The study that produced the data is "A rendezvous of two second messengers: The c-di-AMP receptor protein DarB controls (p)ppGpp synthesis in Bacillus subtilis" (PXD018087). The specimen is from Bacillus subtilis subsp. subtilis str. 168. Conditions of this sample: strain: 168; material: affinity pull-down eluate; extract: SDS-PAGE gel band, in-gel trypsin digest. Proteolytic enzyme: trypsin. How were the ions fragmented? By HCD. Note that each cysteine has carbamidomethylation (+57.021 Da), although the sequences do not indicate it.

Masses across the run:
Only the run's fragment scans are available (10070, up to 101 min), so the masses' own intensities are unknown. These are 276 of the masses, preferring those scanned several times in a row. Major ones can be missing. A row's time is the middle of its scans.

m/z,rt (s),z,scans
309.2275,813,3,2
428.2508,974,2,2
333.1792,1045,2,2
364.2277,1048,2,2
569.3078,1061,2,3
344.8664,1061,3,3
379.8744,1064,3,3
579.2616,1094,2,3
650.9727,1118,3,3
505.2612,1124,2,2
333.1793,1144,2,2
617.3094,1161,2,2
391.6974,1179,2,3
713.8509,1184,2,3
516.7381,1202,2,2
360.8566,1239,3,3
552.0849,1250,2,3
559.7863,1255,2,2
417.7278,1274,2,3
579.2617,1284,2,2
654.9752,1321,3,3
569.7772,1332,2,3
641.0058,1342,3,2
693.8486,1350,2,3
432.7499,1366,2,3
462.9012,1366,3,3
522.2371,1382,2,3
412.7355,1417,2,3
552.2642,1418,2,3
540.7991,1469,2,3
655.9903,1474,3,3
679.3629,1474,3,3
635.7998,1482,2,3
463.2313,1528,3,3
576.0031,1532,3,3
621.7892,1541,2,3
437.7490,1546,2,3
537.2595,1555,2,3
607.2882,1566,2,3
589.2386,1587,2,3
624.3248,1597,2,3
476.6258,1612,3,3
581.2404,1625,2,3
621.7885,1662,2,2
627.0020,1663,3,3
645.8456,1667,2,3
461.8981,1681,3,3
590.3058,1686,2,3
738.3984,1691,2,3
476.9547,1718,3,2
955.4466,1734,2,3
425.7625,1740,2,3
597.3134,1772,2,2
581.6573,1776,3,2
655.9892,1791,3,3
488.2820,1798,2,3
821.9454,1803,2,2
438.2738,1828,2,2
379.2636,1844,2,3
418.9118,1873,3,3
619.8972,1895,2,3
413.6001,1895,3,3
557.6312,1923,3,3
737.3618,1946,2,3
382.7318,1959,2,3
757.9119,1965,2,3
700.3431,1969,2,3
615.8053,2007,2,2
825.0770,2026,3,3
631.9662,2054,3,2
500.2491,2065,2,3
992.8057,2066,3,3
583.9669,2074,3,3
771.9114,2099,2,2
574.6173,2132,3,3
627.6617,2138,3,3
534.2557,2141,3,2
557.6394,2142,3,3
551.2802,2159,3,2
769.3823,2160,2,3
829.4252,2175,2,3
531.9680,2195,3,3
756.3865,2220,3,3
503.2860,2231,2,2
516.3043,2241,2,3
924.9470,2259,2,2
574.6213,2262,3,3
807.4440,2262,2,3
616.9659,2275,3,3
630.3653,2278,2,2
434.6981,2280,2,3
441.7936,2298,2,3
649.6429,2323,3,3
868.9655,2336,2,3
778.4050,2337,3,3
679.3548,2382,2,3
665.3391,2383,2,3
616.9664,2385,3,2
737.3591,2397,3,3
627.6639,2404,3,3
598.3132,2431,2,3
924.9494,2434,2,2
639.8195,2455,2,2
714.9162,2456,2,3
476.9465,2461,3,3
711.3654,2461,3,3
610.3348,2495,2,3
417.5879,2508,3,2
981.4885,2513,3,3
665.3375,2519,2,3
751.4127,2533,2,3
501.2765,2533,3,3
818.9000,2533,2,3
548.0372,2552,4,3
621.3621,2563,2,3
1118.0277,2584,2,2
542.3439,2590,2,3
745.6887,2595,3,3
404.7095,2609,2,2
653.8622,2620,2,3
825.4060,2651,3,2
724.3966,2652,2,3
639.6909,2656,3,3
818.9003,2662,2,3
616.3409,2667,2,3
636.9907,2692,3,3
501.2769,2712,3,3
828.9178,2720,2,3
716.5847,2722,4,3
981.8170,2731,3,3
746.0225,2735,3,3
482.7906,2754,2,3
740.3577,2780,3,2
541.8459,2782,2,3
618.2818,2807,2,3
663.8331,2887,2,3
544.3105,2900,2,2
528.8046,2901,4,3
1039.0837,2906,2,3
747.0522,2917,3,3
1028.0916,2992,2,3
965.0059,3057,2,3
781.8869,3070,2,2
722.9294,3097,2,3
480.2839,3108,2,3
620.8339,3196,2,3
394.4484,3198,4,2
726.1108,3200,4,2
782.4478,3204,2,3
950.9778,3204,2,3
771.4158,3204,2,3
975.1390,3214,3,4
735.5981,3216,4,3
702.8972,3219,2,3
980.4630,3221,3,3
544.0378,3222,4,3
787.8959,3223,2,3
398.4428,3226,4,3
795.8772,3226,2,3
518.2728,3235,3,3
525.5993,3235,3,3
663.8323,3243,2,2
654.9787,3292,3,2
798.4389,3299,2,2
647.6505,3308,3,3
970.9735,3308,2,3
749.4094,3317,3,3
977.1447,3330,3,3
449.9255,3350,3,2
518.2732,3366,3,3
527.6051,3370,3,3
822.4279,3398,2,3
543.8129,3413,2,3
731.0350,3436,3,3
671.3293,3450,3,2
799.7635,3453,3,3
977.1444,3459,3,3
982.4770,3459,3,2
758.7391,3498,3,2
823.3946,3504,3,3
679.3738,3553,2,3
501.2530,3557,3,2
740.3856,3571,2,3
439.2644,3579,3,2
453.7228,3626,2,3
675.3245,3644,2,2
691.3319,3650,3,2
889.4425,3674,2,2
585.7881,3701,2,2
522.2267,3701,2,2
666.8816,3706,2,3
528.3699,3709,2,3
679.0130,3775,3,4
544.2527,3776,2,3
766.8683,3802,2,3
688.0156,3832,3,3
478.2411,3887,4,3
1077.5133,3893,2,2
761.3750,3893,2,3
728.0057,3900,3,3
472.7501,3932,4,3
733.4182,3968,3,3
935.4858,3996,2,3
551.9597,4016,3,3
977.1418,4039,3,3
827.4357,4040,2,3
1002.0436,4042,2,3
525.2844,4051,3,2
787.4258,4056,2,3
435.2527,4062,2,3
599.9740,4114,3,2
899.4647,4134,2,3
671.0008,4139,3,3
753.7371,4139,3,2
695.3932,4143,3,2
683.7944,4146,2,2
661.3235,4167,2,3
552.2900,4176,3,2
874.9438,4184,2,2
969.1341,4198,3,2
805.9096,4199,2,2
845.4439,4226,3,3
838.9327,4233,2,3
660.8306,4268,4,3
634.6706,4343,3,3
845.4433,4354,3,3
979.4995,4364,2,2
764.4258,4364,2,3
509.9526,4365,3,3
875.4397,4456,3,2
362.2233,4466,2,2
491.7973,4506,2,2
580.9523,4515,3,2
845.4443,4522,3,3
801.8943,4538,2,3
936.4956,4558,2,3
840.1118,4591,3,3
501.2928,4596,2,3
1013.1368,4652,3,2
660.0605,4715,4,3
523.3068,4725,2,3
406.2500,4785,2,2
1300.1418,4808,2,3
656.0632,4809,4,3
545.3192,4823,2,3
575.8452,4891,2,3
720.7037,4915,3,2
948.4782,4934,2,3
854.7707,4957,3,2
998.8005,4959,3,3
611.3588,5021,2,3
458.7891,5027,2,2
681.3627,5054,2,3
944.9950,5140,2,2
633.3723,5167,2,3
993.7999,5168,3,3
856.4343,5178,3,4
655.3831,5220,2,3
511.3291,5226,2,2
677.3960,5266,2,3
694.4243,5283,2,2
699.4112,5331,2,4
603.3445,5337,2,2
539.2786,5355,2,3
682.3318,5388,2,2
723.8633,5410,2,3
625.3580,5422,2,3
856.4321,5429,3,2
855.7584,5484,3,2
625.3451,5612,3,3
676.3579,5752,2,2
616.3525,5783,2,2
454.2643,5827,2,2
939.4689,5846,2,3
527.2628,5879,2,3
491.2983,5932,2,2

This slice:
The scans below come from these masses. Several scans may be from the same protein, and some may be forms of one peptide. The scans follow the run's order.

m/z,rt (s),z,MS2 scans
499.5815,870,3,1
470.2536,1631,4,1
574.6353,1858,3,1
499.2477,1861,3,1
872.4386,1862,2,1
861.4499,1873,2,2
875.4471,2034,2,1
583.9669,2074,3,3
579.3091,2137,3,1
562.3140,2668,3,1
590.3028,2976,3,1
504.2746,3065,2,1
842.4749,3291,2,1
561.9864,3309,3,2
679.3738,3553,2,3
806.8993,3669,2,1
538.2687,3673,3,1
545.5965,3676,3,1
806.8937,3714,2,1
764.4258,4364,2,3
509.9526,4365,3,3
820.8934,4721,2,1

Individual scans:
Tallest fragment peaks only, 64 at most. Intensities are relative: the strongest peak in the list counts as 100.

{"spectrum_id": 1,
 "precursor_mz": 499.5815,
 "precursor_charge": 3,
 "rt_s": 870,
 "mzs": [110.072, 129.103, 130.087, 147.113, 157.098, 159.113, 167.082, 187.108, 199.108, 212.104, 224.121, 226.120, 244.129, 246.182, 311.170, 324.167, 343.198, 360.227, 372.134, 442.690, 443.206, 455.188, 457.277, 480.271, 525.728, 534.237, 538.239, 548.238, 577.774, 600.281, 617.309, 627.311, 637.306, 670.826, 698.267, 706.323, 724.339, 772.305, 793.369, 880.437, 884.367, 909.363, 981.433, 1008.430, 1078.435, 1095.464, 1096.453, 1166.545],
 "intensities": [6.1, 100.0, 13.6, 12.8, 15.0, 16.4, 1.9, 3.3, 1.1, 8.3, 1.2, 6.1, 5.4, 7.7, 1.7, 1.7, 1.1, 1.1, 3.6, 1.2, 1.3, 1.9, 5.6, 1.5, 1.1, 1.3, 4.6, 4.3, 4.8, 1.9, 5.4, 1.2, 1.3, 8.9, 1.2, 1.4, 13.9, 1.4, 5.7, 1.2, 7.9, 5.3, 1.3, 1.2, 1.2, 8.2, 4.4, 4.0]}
Peak identities:
- imm(H), 110.072
- a2, 129.103
- y1-17, 130.087
- y1, 147.113
- b2, 157.098
- int(VS-28), 159.113
- int(VS), 187.108
- int(PN), 212.104
- b3-18, 226.120
- b3, 244.129
- y2, 246.182
- int(PNV), 311.170
- int(SVH), 324.167
- b4, 343.198
- y3, 360.227
- int(CPN), 372.134
- y4, 457.277
- int(SVHR), 480.271
- int(HRED), 538.239
- y9^2, 577.774
- y5-17, 600.281
- y5, 617.309
- y10^2, 627.311
- y11^2, 670.826
- b8, 880.437
What it could be: {"GVSVHREDCPNVK": "99%"}

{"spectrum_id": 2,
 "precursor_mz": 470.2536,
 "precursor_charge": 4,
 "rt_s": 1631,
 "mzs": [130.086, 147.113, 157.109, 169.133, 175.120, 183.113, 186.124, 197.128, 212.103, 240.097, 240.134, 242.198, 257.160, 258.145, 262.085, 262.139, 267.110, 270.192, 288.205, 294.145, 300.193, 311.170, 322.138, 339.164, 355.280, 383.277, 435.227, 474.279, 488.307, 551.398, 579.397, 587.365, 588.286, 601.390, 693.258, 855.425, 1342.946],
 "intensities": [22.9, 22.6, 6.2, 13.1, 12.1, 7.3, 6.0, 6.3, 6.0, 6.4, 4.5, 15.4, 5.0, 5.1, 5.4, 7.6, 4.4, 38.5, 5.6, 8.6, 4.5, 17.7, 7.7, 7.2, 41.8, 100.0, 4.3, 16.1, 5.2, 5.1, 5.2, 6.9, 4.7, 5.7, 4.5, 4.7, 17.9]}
Peak identities:
- y1-17, 130.086
- y1, 147.113
- int(PV-28), 169.133
- int(PV), 197.128
- a2, 242.198
- y2-18, 257.160
- y2-17, 258.145
- int(EH), 267.110
- b2, 270.192
- a3, 355.280
- b3, 383.277
- a5, 551.398
- b5, 579.397
- y7, 855.425
What it could be: {"RLIPVEWEHESQVQK": "90%"}

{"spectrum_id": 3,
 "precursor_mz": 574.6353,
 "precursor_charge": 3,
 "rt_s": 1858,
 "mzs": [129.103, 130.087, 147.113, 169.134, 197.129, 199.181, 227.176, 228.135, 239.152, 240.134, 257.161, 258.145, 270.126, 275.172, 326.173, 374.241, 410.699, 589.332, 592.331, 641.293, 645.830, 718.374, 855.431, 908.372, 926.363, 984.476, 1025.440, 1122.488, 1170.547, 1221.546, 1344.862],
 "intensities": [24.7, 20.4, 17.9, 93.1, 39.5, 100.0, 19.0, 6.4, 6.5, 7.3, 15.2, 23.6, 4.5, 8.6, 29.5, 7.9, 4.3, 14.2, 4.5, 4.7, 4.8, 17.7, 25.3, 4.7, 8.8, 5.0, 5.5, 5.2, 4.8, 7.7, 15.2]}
Compared with scan 2, this peptide measures about 156.10 Da lighter. The peaks in common include that scan's y1 and y7. Shifted by that mass: that scan's b3 to 227.176 (b2 here).
Peak identities:
- y1-18, 129.103
- y1-17, 130.087
- y1, 147.113
- int(PV-28), 169.134
- int(PV), 197.129
- a2, 199.181
- b2, 227.176
- int(QV), 228.135
- y2-18, 257.161
- y2-17, 258.145
- y2, 275.172
- int(PVE), 326.173
- y3, 374.241
- y5, 589.332
- y10-18^2, 641.293
- y6, 718.374
- y7, 855.431
- y8, 984.476
- y9, 1170.547
What it could be: {"LIPVEWEHESQVQK": "99%"}

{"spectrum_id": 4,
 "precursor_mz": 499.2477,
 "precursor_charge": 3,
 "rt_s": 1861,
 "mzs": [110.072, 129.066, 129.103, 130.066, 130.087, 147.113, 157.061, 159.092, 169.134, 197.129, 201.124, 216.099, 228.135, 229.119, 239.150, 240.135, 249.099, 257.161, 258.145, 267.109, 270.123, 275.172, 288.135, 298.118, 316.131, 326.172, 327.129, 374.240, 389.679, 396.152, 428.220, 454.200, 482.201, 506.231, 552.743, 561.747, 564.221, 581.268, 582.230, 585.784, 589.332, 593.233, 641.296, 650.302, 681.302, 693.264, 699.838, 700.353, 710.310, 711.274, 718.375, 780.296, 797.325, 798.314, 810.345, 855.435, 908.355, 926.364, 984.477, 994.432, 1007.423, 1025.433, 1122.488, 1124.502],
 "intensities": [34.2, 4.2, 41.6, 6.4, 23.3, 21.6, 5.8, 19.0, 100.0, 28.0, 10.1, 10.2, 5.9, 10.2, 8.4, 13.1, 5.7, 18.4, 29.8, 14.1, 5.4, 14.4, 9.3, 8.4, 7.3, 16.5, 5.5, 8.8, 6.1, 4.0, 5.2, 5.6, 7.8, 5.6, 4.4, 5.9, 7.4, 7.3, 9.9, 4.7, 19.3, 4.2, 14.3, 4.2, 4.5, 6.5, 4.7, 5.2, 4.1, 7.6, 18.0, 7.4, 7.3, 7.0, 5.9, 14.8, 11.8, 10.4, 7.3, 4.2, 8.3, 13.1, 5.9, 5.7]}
Compared with scan 3, the neutral mass is about 226.16 Da lighter. Shared peaks include that scan's y1, y2, y3, y5, y6, y7 and y8.
Peak identities:
- imm(H), 110.072
- y1-18, 129.103
- y1-17, 130.087
- y1, 147.113
- imm(W), 159.092
- a2, 169.134
- b2, 197.129
- int(VE-28), 201.124
- int(SQ), 216.099
- int(QV), 228.135
- int(VE), 229.119
- int(EH-18), 249.099
- y2-18, 257.161
- y2-17, 258.145
- int(EH), 267.109
- y2, 275.172
- int(EW-28), 288.135
- int(EW-18), 298.118
- int(EW), 316.131
- b3, 326.172
- y3, 374.240
- b6^2, 389.679
- int(EHE), 396.152
- y7^2, 428.220
- b7^2, 454.200
- int(HESQ), 482.201
- b9-18^2, 552.743
- b9^2, 561.747
- int(EWEH), 582.230
- y9^2, 585.784
- y5, 589.332
- b5, 641.296
- y10^2, 650.302
- y11^2, 699.838
- y6, 718.375
- y7, 855.435
- y8, 984.477
- b8, 994.432
- b9, 1122.488
What it could be: {"PVEWEHESQVQK": "99%"}

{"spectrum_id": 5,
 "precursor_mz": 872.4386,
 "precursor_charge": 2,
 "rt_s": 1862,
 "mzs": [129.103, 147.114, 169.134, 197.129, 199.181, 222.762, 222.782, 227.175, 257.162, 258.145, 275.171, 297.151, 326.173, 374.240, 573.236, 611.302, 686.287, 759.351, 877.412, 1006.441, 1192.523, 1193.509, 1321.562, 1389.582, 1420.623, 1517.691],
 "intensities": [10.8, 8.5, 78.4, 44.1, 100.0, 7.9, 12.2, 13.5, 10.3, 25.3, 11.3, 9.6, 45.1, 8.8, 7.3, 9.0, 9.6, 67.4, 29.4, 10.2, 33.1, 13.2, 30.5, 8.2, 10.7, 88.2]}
Relative to scan 3, this peptide measures about 21.98 Da heavier. Recurring here: that scan's b2, y1, y2 and y3. Shifted by that mass: scan 3's y7 to 877.412, y8 to 1006.441, y9 to 1192.523.
Peak identities:
- y1-18, 129.103
- y1, 147.114
- int(PV-28), 169.134
- int(PV), 197.129
- a2, 199.181
- b2, 227.175
- y2-18, 257.162
- y2-17, 258.145
- y2, 275.171
- y3, 374.240
- y12^2, 759.351
- y7, 877.412
- y8, 1006.441
- y9, 1192.523
- y10, 1321.562
- y11, 1420.623
- y12, 1517.691
What it could be: {"LIPVEWEHESQVQK with a sodium ion in place of a proton (+21.982 Da); the site is not settled": "90%"}

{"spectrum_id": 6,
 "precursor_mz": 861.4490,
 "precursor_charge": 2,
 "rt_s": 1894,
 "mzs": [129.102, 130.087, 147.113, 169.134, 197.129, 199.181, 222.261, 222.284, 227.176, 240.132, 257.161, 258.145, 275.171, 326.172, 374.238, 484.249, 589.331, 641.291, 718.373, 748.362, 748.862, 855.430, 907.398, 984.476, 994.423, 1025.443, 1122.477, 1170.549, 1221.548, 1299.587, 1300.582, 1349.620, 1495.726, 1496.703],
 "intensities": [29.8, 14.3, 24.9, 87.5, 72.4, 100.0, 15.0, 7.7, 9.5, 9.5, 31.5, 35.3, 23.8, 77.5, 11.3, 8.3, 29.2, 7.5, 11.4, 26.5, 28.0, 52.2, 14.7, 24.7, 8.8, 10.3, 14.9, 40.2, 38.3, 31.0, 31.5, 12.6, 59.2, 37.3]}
Same neutral mass as scan 3, at another charge. Shared peaks include scan 3's y1, y2, y3, y5, y6, y7, y8 and y9.
Peak identities:
- y1-18, 129.102
- y1-17, 130.087
- y1, 147.113
- int(PV-28), 169.134
- int(PV), 197.129
- a2, 199.181
- b2, 227.176
- y2-18, 257.161
- y2-17, 258.145
- y2, 275.171
- int(PVE), 326.172
- y3, 374.238
- y5, 589.331
- y10-18^2, 641.291
- y6, 718.373
- y12^2, 748.362
- y12^2 M+1, 748.862
- y7, 855.430
- y8, 984.476
- y9, 1170.549
- y10, 1299.587
- y10 M+1, 1300.582
- y12, 1495.726
What it could be: {"LIPVEWEHESQVQK": "99%"}

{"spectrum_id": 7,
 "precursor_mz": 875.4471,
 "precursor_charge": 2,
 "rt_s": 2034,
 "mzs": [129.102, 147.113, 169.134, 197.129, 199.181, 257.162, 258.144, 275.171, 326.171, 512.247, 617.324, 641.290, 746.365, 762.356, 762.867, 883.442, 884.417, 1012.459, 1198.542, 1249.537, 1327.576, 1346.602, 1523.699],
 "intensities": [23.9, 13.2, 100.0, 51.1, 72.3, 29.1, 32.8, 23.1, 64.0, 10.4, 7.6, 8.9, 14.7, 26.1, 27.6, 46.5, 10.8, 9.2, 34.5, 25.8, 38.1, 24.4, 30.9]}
Relative to scan 3, the neutral mass is about 28.00 Da heavier. Shared peaks include that scan's y1 and y2. Shifted by that mass: that scan's y5 to 617.324, y6 to 746.365, y8 to 1012.459, y9 to 1198.542.
Peak identities:
- y1-18, 129.102
- y1, 147.113
- int(PV-28), 169.134
- int(PV), 197.129
- a2, 199.181
- y2-18, 257.162
- y2-17, 258.144
- y2, 275.171
- int(PVE), 326.171
- int(PVEW), 512.247
- y5, 617.324
- int(PVEWE), 641.290
- y6, 746.365
- y12^2, 762.356
- y8, 1012.459
- y9, 1198.542
- y10, 1327.576
- y12, 1523.699
What it could be: {"LIPVEWEHES[Formyl]QVQK": "85%"}

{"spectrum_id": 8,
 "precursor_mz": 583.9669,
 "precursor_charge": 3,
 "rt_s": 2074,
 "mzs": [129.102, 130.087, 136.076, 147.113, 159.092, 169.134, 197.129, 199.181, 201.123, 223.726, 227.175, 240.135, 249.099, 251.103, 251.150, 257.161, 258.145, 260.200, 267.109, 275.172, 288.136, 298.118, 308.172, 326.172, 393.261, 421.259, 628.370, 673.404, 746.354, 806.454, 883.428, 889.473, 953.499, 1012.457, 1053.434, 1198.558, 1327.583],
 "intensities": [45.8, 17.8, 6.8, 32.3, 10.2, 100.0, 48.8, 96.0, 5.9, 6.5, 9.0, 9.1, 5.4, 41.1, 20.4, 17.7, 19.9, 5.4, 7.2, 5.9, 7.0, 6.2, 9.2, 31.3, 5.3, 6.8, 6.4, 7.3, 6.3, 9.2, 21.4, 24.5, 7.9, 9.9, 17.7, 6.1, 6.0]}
The same neutral mass as scan 7, in a different charge state. Recurring here: scan 7's y1, y2, y6, y8, y9 and y10.
Peak identities:
- y1-18, 129.102
- y1-17, 130.087
- y1, 147.113
- imm(W), 159.092
- a2, 199.181
- b2, 227.175
- y2-18, 257.161
- y2-17, 258.145
- y2, 275.172
- int(PVE), 326.172
- y6, 746.354
- y7, 883.428
- y8, 1012.457
- y9, 1198.558
- y10, 1327.583
What it could be: {"LIPVEWEHES[Formyl]QVQK": "85%"}

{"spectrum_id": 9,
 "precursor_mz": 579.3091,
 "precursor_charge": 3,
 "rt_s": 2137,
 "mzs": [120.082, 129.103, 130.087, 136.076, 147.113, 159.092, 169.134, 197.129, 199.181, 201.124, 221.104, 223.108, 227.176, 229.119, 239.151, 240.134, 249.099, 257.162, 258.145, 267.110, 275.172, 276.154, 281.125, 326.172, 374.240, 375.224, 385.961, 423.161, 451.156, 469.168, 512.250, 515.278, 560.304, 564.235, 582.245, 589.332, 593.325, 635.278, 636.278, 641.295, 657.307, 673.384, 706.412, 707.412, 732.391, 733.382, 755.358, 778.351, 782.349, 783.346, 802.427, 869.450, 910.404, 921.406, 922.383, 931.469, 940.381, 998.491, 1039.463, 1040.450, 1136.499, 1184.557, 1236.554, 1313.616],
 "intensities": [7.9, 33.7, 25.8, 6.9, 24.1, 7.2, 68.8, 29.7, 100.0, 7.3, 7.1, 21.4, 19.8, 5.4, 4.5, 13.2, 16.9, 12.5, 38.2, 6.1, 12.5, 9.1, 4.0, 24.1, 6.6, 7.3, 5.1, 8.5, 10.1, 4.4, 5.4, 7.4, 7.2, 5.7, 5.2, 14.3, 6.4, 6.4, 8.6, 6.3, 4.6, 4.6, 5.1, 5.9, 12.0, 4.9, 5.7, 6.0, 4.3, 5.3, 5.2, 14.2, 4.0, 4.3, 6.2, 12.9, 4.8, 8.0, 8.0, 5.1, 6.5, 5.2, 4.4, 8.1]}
Compared with scan 3, the neutral mass is about 14.02 Da heavier. Recurring here: that scan's b2, y1, y2, y3 and y5. Shifted by that mass: that scan's y6 to 732.391, y7 to 869.450, y8 to 998.491.
Peak identities:
- y1-18, 129.103
- y1-17, 130.087
- y1, 147.113
- imm(W), 159.092
- a2, 199.181
- b2, 227.176
- y2-18, 257.162
- y2-17, 258.145
- y2, 275.172
- int(PVE), 326.172
- y3, 374.240
- int(PVEW), 512.250
- y5, 589.332
- int(PVEWE), 641.295
- y10^2, 657.307
- y6, 732.391
- int(PVEWEH), 778.351
- y7, 869.450
- y8, 998.491
- y10, 1313.616
What it could be: {"LIPVEWEHE[Methyl]SQVQK": "90%"}

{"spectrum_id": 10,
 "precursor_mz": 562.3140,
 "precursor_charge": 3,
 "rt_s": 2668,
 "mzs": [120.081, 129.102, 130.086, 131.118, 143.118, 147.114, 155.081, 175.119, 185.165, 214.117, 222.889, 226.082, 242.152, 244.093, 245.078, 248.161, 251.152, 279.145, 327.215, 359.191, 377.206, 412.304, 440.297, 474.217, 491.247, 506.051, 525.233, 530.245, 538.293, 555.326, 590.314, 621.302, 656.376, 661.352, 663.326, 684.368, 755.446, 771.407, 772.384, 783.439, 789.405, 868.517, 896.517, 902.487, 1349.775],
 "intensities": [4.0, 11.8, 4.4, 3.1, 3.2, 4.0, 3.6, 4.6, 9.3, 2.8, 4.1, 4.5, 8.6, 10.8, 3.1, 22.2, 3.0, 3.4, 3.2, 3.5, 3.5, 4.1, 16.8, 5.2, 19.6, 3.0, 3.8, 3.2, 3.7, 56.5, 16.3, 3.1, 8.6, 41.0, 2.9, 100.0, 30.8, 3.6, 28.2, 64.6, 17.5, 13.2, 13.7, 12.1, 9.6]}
Peak identities:
- y1-18, 129.102
- y1-17, 130.086
- y1, 147.114
- int(VN), 214.117
- int(NE-18), 226.082
- int(LQ), 242.152
- int(NE), 244.093
- int(N[Deamidated]E), 245.078
- y2, 248.161
- b3, 327.215
- y3-18, 359.191
- y3, 377.206
- a4, 412.304
- b4, 440.297
- y4-17, 474.217
- y4, 491.247
- b5-17, 538.293
- b5, 555.326
- y5, 590.314
- a6, 656.376
- y6, 661.352
- b6, 684.368
- a7, 755.446
- y7-18, 771.407
- y7-17, 772.384
- b7, 783.439
- y7, 789.405
- b8, 896.517
- y8, 902.487
What it could be: {"RGLLN[Deamidated]EVLQAVNETK": "99%"}

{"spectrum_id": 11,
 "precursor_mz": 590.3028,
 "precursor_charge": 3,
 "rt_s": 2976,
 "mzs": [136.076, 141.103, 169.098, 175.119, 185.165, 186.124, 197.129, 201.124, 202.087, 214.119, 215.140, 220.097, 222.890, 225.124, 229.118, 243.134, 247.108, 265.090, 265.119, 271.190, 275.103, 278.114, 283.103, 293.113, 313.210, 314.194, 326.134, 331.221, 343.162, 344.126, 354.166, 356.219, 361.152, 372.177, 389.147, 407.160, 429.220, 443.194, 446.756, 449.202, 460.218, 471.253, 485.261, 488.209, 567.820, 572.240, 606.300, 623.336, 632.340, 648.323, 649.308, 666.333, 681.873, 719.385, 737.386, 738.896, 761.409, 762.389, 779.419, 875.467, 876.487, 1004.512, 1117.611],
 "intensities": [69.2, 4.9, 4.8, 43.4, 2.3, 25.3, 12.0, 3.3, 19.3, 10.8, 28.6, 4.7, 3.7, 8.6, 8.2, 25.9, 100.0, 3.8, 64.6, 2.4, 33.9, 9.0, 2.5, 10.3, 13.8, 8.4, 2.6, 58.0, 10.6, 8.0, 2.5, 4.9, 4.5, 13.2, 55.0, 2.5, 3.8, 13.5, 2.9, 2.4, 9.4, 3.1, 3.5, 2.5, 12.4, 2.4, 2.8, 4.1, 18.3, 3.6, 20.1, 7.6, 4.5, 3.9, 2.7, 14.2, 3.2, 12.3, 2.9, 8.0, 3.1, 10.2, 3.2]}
Peak identities:
- imm(Y), 136.076
- y1, 175.119
- int(NV-28), 186.124
- int(VE-28), 201.124
- int(NV), 214.119
- int(EI-28), 215.140
- int(EI-18), 225.124
- int(VE), 229.118
- int(EI), 243.134
- a2, 265.119
- b2-18, 275.103
- int(YN), 278.114
- b2, 293.113
- y2-18, 313.210
- y2-17, 314.194
- y2, 331.221
- int(NVE), 343.162
- int(EIE-18), 354.166
- int(IEI), 356.219
- int(EIE), 372.177
- b3-18, 389.147
- b3, 407.160
- y3-17, 429.220
- y7^2, 446.756
- int(LGYD), 449.202
- int(EIEI), 485.261
- y9^2, 567.820
- y10-18^2, 623.336
- y10^2, 632.340
- y5-18, 648.323
- y5-17, 649.308
- y5, 666.333
- y11^2, 681.873
- y12^2, 738.896
- y6-18, 761.409
- y6-17, 762.389
- y6, 779.419
- y8-17, 1004.512
- y9-17, 1117.611
What it could be: {"EYNVEIEILGYDRR": "99%"}

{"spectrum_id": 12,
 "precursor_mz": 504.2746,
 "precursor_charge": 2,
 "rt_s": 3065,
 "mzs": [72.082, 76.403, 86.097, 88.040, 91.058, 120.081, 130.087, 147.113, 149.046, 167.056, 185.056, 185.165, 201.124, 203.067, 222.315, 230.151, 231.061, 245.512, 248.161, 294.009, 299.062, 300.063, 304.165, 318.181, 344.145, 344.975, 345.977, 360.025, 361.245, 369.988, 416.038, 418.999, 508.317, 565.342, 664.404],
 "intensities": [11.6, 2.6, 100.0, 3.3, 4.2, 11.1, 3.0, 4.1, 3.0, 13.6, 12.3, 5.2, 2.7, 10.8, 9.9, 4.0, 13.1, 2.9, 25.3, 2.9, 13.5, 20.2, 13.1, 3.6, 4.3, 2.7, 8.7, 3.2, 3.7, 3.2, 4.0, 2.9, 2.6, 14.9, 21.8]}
Peak identities:
- imm(V), 72.082
- imm(L/I), 86.097
- a1, 88.040
- imm(F), 120.081
- y1-17, 130.087
- y1, 147.113
- a2, 203.067
- y2-18, 230.151
- b2, 231.061
- y2, 248.161
- int(VGF), 304.165
- int(GFI), 318.181
- b3, 344.145
- y3, 361.245
- y4, 508.317
- y6, 664.404
What it could be: {"DDIVGFITK": "99%"}

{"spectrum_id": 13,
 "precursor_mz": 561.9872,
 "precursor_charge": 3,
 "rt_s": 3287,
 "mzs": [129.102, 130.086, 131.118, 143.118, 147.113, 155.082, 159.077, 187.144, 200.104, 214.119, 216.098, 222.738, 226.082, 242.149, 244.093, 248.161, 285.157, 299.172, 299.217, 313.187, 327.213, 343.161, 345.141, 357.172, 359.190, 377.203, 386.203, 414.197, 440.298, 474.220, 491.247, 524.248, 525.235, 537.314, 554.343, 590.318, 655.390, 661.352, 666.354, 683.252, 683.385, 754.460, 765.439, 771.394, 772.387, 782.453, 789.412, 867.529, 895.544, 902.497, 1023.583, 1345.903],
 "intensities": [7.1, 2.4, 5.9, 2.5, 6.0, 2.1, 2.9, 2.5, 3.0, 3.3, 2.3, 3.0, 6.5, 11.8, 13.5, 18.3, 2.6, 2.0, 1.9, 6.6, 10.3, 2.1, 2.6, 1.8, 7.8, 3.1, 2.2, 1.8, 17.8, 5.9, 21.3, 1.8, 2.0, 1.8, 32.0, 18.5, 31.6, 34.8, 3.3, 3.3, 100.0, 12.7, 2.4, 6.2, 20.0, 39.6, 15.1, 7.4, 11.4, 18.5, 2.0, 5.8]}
Against scan 10, this peptide measures about 0.98 Da lighter. The peaks in common include that scan's y1, y2, y3, y4, y5, y6, y7 and y8. Moved by the same mass: scan 10's b5 to 554.343, b6 to 683.385, b7 to 782.453, b8 to 895.544.
Peak identities:
- y1-18, 129.102
- y1-17, 130.086
- y1, 147.113
- int(QA), 200.104
- int(VN), 214.119
- int(NE-28), 216.098
- int(NE-18), 226.082
- int(LQ), 242.149
- int(NE), 244.093
- y2, 248.161
- int(AVN), 285.157
- int(QAV), 299.172
- a3, 299.217
- int(LQA), 313.187
- b3, 327.213
- int(NEV), 343.161
- int(NET), 345.141
- y3-18, 359.190
- y3, 377.203
- y7-18^2, 386.203
- int(AVNE), 414.197
- b4, 440.298
- y4-17, 474.220
- y4, 491.247
- b5-17, 537.314
- b5, 554.343
- y5, 590.318
- a6, 655.390
- y6, 661.352
- b6-17, 666.354
- b6, 683.385
- a7, 754.460
- y7-18, 771.394
- y7-17, 772.387
- b7, 782.453
- y7, 789.412
- b8, 895.544
- y8, 902.497
What it could be: {"RGLLNEVLQAVNETK": "99%"}

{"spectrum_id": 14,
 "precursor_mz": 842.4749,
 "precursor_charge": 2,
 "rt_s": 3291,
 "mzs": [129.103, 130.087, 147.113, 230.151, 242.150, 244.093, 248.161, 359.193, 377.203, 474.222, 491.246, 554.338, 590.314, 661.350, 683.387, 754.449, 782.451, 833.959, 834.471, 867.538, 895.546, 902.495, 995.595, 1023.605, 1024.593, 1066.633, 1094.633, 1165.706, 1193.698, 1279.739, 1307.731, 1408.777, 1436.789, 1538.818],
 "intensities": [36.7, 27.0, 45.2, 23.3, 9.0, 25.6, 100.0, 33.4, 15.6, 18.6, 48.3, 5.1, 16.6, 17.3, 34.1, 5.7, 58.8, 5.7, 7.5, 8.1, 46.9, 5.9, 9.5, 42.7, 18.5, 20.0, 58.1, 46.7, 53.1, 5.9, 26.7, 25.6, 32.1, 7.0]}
Same neutral mass as scan 13, in a different charge state and at about the same time. The peaks in common include that scan's b8, y1, y2, y3, y4, y5, y6 and y8.
Peak identities:
- y1-18, 129.103
- y1-17, 130.087
- y1, 147.113
- y2-18, 230.151
- int(LQ), 242.150
- int(NE), 244.093
- y2, 248.161
- y3-18, 359.193
- y3, 377.203
- y4-17, 474.222
- y4, 491.246
- b5, 554.338
- y5, 590.314
- y6, 661.350
- b6, 683.387
- b7, 782.451
- precursor-17^2, 833.959
- a8, 867.538
- b8, 895.546
- y8, 902.495
- a9, 995.595
- b9, 1023.605
- a10, 1066.633
- b10, 1094.633
- a11, 1165.706
- b11, 1193.698
- b12, 1307.731
- b13, 1436.789
What it could be: {"RGLLNEVLQAVNETK": "99%"}

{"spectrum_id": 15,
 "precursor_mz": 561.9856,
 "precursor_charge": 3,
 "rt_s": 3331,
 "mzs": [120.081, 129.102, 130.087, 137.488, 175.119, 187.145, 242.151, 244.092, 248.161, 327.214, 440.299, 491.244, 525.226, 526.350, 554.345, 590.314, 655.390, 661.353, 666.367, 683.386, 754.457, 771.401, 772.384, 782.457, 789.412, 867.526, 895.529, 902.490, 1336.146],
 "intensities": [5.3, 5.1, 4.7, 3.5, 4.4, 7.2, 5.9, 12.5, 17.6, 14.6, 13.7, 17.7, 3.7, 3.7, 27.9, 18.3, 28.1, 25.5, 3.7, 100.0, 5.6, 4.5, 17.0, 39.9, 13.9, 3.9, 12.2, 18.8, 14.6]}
The same neutral mass as scan 14, at another charge. Recurring here: scan 14's b6, b7, b8, y2, y4, y5, y6 and y8.
Peak identities:
- y1-18, 129.102
- y1-17, 130.087
- int(LQ), 242.151
- int(NE), 244.092
- y2, 248.161
- b3, 327.214
- b4, 440.299
- y4, 491.244
- a5, 526.350
- b5, 554.345
- y5, 590.314
- a6, 655.390
- y6, 661.353
- b6-17, 666.367
- b6, 683.386
- a7, 754.457
- y7-18, 771.401
- y7-17, 772.384
- b7, 782.457
- y7, 789.412
- b8, 895.529
- y8, 902.490
What it could be: {"RGLLNEVLQAVNETK": "99%"}

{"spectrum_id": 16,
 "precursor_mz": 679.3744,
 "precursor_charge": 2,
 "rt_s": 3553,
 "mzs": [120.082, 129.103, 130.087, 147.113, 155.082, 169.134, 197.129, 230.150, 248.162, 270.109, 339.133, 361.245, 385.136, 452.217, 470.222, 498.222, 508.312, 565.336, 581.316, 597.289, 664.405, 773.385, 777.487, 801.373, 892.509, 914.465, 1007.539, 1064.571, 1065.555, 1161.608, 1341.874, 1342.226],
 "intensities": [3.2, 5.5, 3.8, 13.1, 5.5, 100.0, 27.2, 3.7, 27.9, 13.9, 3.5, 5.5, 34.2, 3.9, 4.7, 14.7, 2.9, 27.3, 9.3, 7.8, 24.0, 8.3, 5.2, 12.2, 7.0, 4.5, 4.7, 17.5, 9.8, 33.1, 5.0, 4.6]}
Relative to scan 12, this peptide measures about 350.20 Da heavier. The peaks in common include that scan's y1, y2, y3, y4 and y6.
Peak identities:
- imm(F), 120.082
- y1-18, 129.103
- y1-17, 130.087
- y1, 147.113
- int(PG), 155.082
- a2, 169.134
- b2, 197.129
- y2-18, 230.150
- y2, 248.162
- int(PGD), 270.109
- y3, 361.245
- int(PGDD), 385.136
- int(PGDDI), 498.222
- y4, 508.312
- y5, 565.336
- y11^2, 581.316
- int(PGDDIV), 597.289
- y6, 664.405
- y7, 777.487
- y8, 892.509
- y9, 1007.539
- y10, 1064.571
- y11, 1161.608
What it could be: {"PVPGDDIVGFITK": "99%"}

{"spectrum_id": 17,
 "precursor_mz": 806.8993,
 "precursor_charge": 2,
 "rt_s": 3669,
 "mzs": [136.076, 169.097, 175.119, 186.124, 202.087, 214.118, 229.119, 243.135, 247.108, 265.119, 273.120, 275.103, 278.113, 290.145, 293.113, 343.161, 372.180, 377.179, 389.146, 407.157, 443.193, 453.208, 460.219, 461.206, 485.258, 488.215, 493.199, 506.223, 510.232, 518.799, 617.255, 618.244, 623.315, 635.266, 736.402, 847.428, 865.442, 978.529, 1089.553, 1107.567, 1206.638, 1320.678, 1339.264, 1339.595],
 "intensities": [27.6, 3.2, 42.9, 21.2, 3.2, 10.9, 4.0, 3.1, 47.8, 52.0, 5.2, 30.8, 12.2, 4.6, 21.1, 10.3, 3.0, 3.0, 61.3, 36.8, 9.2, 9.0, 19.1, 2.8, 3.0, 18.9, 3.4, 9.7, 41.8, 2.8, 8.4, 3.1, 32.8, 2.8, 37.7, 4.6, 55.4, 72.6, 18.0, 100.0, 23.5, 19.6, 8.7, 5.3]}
Against scan 11, the neutral mass is about 156.10 Da lighter. Shared peaks include that scan's b2, b3 and y1. Shifted by that mass: that scan's y5 to 510.232 (y4 here), y6 to 623.315 (y5 here).
Peak identities:
- imm(Y), 136.076
- y1, 175.119
- int(NV-28), 186.124
- int(NV), 214.118
- int(VE), 229.119
- int(EI), 243.135
- a2, 265.119
- y2-17, 273.120
- b2-18, 275.103
- int(YN), 278.113
- y2, 290.145
- b2, 293.113
- int(NVE), 343.161
- int(EIE), 372.180
- int(YNV), 377.179
- b3-18, 389.146
- b3, 407.157
- y3, 453.208
- int(EIEI), 485.258
- b4-18, 488.215
- y4-17, 493.199
- b4, 506.223
- y4, 510.232
- b5-18, 617.255
- b5-17, 618.244
- y5, 623.315
- b5, 635.266
- y6, 736.402
- y7-18, 847.428
- y7, 865.442
- y8, 978.529
- y9-18, 1089.553
- y9, 1107.567
- y10, 1206.638
- y11, 1320.678
What it could be: {"EYNVEIEILGYDR": "99%"}

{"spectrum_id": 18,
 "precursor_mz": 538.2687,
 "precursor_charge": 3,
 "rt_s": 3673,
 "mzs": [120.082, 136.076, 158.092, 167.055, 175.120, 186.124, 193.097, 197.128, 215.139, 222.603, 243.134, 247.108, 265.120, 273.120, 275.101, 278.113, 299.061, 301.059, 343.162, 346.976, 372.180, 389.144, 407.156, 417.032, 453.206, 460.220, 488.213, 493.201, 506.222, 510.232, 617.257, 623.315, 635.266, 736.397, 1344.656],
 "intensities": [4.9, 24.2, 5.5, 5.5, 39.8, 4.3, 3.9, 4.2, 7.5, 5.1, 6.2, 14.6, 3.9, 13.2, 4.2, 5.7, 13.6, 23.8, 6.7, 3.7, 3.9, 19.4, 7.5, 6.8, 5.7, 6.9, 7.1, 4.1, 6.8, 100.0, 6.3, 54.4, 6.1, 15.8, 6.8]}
Same neutral mass as scan 17, in a different charge state and at about the same time. The peaks in common include that scan's b3, b4, b5, y1, y3, y4, y5 and y6.
Peak identities:
- imm(Y), 136.076
- y1-17, 158.092
- y1, 175.120
- int(EI-28), 215.139
- int(EI), 243.134
- y4-17^2, 247.108
- a2, 265.120
- y2-17, 273.120
- b2-18, 275.101
- int(YN), 278.113
- int(NVE), 343.162
- b3-18, 389.144
- b3, 407.156
- y3, 453.206
- b4-18, 488.213
- y4-17, 493.201
- b4, 506.222
- y4, 510.232
- b5-18, 617.257
- y5, 623.315
- b5, 635.266
- y6, 736.397
What it could be: {"EYNVEIEILGYDR": "99%"}

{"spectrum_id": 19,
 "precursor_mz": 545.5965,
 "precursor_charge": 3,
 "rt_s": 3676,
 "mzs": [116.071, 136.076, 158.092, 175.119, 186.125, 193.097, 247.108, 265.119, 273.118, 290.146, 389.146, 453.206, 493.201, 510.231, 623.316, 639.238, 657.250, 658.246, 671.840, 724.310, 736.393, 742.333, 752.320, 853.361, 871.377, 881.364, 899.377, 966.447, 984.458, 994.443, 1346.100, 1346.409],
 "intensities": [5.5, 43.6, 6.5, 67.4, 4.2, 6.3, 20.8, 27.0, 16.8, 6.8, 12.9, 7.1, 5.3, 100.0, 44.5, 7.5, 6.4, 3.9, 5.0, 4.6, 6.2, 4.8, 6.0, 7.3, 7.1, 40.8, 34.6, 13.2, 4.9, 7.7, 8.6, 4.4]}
Compared with scan 18, the neutral mass is about 21.98 Da heavier. The peaks in common include that scan's y1, y3, y4 and y5. Moved by the same mass: that scan's b5 to 657.250.
Peak identities:
- imm(Y), 136.076
- y1-17, 158.092
- y1, 175.119
- y4-17^2, 247.108
- a2, 265.119
- y2-17, 273.118
- y2, 290.146
- b3-18, 389.146
- y3, 453.206
- y4-17, 493.201
- y4, 510.231
- y5, 623.316
- b5-18, 639.238
- b5, 657.250
- y11^2, 671.840
- b6-18, 752.320
- a7, 871.377
- b7-18, 881.364
- b7, 899.377
- b8-18, 994.443
What it could be: {"EYNVEIEILGYDR, carrying a sodium ion in place of a proton (+21.982 Da) at an undetermined site": "90%"}

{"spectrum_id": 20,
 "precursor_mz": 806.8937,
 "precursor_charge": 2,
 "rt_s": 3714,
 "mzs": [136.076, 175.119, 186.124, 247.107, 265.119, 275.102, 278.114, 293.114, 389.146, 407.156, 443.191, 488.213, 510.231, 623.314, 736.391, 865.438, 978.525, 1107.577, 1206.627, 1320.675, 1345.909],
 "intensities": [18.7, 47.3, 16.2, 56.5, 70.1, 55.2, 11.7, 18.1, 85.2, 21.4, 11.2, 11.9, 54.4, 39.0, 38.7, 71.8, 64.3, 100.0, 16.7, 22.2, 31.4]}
The same precursor as scan 17. Recurring here: scan 17's y4, y5, y6, y7, y8, y9, y10 and y11.
Peak identities:
- imm(Y), 136.076
- y1, 175.119
- a2, 265.119
- b2-18, 275.102
- int(YN), 278.114
- b2, 293.114
- b3-18, 389.146
- b3, 407.156
- b4-18, 488.213
- y4, 510.231
- y5, 623.314
- y6, 736.391
- y7, 865.438
- y8, 978.525
- y9, 1107.577
- y10, 1206.627
- y11, 1320.675
What it could be: {"EYNVEIEILGYDR": "90%"}

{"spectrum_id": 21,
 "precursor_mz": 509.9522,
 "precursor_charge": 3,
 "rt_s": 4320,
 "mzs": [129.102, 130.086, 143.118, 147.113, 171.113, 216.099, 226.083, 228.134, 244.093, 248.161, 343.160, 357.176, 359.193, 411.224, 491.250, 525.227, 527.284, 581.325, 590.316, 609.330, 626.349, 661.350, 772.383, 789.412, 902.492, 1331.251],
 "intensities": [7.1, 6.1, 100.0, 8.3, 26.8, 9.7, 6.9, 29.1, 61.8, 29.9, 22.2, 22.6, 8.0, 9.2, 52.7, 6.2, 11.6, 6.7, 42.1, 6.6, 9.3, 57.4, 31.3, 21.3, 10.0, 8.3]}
Compared with scan 15, this peptide measures about 156.10 Da lighter. Shared peaks include scan 15's y2, y4, y5, y6, y7 and y8. Shifted by that mass: scan 15's b3 to 171.113 (b2 here), b6 to 527.284 (b5 here), b7 to 626.349 (b6 here).
Peak identities:
- y1-18, 129.102
- y1-17, 130.086
- a2, 143.118
- y1, 147.113
- b2, 171.113
- int(NE-28), 216.099
- int(NE-18), 226.083
- int(LN), 228.134
- int(NE), 244.093
- y2, 248.161
- int(NEV), 343.160
- int(LNE), 357.176
- y3-18, 359.193
- y4, 491.250
- b5, 527.284
- y5, 590.316
- b6-17, 609.330
- b6, 626.349
- y6, 661.350
- y7-17, 772.383
- y7, 789.412
- y8, 902.492
What it could be: {"GLLNEVLQAVNETK": "99%"}

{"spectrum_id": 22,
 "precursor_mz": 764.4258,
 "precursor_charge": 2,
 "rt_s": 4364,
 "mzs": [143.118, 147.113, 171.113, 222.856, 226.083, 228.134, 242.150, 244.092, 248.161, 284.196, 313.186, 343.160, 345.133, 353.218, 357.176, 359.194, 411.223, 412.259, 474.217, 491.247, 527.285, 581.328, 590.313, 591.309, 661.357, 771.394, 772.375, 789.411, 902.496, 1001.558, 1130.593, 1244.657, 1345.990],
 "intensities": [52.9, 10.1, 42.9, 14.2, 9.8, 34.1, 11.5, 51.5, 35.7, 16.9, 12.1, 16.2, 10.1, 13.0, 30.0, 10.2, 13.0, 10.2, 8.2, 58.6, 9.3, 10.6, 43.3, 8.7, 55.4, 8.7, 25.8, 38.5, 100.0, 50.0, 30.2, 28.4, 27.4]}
Same neutral mass as scan 21, at another charge. The peaks in common include that scan's b5, y1, y2, y4, y5, y6, y7 and y8.
Peak identities:
- a2, 143.118
- y1, 147.113
- b2, 171.113
- int(NE-18), 226.083
- int(LN), 228.134
- int(LQ), 242.150
- int(NE), 244.092
- y2, 248.161
- b3, 284.196
- int(LQA), 313.186
- int(NEV), 343.160
- int(LNE), 357.176
- y3-18, 359.194
- int(VLQA), 412.259
- y4-17, 474.217
- y4, 491.247
- b5, 527.285
- y5, 590.313
- y6, 661.357
- y7-18, 771.394
- y7-17, 772.375
- y7, 789.411
- y8, 902.496
- y9, 1001.558
- y10, 1130.593
- y11, 1244.657
What it could be: {"GLLNEVLQAVNETK": "99%"}

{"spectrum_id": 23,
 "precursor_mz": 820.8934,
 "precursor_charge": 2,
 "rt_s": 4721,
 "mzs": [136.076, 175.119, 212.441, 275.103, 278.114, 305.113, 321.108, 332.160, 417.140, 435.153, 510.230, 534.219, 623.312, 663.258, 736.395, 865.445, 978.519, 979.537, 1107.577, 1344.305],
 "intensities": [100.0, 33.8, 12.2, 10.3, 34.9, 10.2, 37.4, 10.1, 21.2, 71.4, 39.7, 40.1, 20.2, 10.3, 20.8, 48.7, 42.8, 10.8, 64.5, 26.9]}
Compared with scan 18, this peptide measures about 27.99 Da heavier. Shared peaks include that scan's y1, y4, y5 and y6. Shifted by that mass: scan 18's b3 to 435.153, b4 to 534.219, b5 to 663.258.
Peak identities:
- imm(Y), 136.076
- y1, 175.119
- int(YN), 278.114
- b2, 321.108
- b3-18, 417.140
- b3, 435.153
- y4, 510.230
- b4, 534.219
- y5, 623.312
- b5, 663.258
- y6, 736.395
- y7, 865.445
- y8, 978.519
- y9, 1107.577
What it could be: {"[Formyl]-EYNVEIEILGYDR": "90%"}

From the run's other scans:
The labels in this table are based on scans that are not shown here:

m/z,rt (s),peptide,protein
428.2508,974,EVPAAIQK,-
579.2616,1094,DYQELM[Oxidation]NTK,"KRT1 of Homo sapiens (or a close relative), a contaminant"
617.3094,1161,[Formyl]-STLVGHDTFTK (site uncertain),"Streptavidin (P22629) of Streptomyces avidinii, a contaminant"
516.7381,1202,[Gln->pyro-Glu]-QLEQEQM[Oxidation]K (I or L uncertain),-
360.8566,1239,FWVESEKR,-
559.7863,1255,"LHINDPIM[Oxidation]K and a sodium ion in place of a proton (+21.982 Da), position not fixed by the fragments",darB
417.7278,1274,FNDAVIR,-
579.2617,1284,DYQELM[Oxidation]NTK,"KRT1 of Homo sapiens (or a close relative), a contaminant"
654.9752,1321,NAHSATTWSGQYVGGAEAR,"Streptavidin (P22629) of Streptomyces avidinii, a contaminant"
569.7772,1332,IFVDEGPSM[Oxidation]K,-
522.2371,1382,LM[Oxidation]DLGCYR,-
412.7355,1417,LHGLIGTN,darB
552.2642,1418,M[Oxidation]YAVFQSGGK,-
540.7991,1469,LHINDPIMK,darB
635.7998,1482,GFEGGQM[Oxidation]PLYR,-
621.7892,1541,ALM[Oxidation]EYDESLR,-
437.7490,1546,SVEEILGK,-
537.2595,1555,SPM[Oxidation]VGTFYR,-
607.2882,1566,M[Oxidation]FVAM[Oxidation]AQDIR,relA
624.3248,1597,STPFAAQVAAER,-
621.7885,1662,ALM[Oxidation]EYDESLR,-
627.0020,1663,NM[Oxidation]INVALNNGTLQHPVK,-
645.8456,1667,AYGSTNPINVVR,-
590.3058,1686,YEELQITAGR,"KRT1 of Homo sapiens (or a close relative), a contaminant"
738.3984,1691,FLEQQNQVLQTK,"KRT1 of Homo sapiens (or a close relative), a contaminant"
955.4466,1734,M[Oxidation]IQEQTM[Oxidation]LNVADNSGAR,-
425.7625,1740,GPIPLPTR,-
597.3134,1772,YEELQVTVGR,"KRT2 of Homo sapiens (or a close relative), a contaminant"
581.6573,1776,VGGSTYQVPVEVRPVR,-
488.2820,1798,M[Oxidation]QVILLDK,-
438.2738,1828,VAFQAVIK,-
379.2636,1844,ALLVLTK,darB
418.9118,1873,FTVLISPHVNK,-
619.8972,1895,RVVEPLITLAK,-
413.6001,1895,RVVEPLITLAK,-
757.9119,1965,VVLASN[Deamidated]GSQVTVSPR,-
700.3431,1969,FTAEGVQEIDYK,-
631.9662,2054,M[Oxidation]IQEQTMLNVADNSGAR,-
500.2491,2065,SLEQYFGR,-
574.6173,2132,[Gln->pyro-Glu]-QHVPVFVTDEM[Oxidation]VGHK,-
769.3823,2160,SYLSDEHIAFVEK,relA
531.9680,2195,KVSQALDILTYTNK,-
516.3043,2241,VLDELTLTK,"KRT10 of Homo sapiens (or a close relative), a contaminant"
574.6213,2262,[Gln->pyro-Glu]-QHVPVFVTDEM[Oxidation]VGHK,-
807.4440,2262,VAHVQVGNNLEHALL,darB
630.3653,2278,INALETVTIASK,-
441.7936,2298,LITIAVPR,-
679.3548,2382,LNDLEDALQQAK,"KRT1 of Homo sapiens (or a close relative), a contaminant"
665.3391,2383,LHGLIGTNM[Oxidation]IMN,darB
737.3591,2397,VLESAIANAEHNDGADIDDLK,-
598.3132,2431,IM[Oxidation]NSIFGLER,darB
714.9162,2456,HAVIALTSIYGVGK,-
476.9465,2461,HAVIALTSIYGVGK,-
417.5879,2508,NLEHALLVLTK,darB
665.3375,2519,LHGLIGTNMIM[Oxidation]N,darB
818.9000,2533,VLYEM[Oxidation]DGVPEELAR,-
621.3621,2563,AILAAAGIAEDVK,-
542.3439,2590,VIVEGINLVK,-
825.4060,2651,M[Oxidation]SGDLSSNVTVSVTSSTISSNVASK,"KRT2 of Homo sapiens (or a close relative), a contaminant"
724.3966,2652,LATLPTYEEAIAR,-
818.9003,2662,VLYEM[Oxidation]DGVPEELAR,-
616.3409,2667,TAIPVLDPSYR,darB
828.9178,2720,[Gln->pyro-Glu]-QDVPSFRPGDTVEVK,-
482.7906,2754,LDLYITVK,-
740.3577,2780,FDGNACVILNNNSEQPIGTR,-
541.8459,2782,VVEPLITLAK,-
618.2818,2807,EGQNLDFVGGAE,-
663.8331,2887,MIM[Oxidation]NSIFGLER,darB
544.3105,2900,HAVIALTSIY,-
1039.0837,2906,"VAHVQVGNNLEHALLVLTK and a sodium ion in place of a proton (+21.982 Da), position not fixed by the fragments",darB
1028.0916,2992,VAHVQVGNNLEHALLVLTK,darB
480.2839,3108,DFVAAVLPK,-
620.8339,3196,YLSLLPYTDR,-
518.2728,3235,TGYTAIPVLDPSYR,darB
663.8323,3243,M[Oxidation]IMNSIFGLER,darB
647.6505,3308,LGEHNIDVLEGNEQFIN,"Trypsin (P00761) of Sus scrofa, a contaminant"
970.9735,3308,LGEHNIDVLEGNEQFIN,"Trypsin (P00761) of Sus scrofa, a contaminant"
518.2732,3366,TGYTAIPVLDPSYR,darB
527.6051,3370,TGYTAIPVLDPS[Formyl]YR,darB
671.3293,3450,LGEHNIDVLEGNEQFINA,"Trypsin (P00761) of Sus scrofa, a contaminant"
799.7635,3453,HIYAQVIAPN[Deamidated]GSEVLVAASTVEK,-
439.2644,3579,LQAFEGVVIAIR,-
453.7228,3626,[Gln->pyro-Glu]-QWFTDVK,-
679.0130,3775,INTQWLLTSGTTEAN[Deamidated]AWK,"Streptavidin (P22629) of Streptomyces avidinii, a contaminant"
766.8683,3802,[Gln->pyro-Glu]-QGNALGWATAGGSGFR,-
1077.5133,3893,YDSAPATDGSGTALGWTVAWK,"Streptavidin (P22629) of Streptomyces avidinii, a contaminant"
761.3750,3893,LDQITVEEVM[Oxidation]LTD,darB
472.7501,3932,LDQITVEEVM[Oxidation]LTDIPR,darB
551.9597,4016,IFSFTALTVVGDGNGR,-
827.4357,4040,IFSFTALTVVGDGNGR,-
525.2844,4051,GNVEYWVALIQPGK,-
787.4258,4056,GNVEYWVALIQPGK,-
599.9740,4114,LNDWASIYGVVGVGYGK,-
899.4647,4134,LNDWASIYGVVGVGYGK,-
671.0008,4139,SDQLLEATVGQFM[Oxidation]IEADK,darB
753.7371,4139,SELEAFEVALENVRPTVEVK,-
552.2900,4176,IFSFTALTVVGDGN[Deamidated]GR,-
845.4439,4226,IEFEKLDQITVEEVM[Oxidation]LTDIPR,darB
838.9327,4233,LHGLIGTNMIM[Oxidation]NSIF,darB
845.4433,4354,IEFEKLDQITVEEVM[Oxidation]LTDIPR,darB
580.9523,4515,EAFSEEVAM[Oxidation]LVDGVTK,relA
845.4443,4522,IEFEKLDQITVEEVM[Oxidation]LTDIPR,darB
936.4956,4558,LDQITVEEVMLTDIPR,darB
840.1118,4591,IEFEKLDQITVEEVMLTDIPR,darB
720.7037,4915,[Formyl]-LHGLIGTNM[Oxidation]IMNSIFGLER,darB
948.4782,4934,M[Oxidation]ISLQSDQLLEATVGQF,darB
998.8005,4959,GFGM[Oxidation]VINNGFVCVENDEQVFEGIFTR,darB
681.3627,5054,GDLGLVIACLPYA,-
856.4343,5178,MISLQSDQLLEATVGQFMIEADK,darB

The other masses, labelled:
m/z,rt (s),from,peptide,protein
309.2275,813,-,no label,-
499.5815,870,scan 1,GVSVHREDCPNVK,relA
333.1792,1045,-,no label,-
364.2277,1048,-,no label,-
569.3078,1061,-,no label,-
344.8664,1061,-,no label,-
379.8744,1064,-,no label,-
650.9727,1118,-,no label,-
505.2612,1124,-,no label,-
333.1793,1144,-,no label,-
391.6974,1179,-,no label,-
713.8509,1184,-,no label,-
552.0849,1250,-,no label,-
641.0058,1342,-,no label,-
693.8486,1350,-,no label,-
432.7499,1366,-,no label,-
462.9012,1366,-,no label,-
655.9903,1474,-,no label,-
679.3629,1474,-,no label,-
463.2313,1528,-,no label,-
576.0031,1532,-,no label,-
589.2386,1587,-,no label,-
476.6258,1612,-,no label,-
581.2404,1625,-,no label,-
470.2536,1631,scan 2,RLIPVEWEHESQVQK,relA
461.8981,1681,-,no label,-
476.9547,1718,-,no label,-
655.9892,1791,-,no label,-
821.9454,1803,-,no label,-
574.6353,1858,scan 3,LIPVEWEHESQVQK,relA
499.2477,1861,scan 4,PVEWEHESQVQK,relA
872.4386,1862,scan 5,"LIPVEWEHESQVQK plus a sodium ion in place of a proton (+21.982 Da), site not determined",relA
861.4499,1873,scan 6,LIPVEWEHESQVQK,relA
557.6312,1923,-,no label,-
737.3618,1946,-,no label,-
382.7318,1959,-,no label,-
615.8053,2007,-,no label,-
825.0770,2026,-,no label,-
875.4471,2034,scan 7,LIPVEWEHES[Formyl]QVQK,relA
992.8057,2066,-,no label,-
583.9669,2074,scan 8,LIPVEWEHES[Formyl]QVQK,relA
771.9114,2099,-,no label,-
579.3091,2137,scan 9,LIPVEWEHE[Methyl]SQVQK,relA
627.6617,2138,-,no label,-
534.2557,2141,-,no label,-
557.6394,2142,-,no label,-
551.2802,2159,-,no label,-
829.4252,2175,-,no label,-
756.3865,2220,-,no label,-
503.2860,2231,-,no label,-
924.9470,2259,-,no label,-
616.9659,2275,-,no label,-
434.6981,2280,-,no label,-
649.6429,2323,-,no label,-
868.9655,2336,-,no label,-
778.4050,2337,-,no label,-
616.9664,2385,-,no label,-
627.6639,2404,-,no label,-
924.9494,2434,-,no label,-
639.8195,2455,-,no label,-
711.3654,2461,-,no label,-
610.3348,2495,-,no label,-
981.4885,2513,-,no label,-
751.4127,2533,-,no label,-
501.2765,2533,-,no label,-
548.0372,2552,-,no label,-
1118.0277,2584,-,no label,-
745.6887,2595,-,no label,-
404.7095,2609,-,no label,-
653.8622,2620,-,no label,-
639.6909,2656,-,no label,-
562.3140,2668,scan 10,RGLLN[Deamidated]EVLQAVNETK,relA
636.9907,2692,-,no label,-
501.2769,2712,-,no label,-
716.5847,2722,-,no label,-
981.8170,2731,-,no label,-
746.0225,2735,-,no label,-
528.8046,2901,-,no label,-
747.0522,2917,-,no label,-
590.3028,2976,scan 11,EYNVEIEILGYDRR,relA
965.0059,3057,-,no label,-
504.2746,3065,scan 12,DDIVGFITK,relA
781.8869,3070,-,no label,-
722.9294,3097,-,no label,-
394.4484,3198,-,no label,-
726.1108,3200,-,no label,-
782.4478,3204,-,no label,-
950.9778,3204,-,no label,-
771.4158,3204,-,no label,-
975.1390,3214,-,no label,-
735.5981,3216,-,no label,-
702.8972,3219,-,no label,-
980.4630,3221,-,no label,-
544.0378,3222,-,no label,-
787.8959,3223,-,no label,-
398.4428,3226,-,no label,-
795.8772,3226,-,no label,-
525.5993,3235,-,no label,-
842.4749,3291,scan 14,RGLLNEVLQAVNETK,relA
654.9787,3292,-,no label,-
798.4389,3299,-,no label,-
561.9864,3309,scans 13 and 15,RGLLNEVLQAVNETK,relA
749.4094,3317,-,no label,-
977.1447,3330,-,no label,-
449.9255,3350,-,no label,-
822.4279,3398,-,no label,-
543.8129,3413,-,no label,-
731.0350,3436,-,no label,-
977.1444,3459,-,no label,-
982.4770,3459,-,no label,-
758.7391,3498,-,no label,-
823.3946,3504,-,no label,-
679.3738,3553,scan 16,PVPGDDIVGFITK,relA
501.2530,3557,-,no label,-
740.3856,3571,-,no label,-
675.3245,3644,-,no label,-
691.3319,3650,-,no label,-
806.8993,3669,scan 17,EYNVEIEILGYDR,relA
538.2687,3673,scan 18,EYNVEIEILGYDR,relA
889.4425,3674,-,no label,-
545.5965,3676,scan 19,EYNVEIEILGYDR with a sodium ion in place of a proton (+21.982 Da) (unlocalised),relA
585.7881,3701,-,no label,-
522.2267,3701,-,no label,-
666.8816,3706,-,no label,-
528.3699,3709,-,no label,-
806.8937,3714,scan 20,EYNVEIEILGYDR,relA
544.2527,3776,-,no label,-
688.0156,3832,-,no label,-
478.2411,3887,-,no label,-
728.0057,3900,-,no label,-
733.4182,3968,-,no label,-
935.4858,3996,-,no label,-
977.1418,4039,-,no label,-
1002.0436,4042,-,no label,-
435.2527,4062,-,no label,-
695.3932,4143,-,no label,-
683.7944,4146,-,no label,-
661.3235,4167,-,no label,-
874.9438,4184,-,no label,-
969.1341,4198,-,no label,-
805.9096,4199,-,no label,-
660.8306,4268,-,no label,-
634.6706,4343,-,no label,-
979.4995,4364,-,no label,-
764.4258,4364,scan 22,GLLNEVLQAVNETK,relA
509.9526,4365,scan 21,GLLNEVLQAVNETK,relA
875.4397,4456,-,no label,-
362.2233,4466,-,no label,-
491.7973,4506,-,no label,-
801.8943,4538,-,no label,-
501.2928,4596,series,"probably a PEG-type polymer or detergent, in a series with steps of C2H4O",-
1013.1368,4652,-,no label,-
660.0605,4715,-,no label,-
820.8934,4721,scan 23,[Formyl]-EYNVEIEILGYDR,relA
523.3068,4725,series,"probably a PEG-type polymer or detergent, in a series with steps of C2H4O",-
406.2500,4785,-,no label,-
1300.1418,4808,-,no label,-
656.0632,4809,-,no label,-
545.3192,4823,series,"probably a PEG-type polymer or detergent, in a series with steps of C2H4O",-
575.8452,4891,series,"probably a PEG-type polymer or detergent, in a series with steps of C2H4O",-
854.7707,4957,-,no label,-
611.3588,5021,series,"probably a PEG-type polymer or detergent, in a series with steps of C2H4O",-
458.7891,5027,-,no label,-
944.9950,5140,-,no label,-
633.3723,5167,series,"probably a PEG-type polymer or detergent, in a series with steps of C2H4O",-
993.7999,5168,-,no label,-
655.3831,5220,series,"probably a PEG-type polymer or detergent, in a series with steps of C2H4O",-
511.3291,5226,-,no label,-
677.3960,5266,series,"probably a PEG-type polymer or detergent, in a series with steps of C2H4O",-
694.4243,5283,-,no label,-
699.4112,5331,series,"probably a PEG-type polymer or detergent, in a series with steps of C2H4O",-
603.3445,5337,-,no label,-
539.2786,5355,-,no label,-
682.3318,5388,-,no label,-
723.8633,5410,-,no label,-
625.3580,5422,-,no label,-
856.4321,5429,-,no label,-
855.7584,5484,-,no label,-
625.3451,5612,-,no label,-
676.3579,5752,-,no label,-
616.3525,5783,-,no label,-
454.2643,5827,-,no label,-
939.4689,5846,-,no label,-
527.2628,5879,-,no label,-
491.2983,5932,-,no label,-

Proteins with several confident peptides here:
- Scans 1, 2, 3, 4, 5, 6, 7, 8, 9, 10, 11, 12, 13, 14, 15, 16, 17, 18, 19, 20, 21, 22 and 23: 10 peptides of GTP pyrophosphokinase (relA, O54408). These scans cover residues 605-617, 620-632, 639-653 and 656-683 of its 734 residues.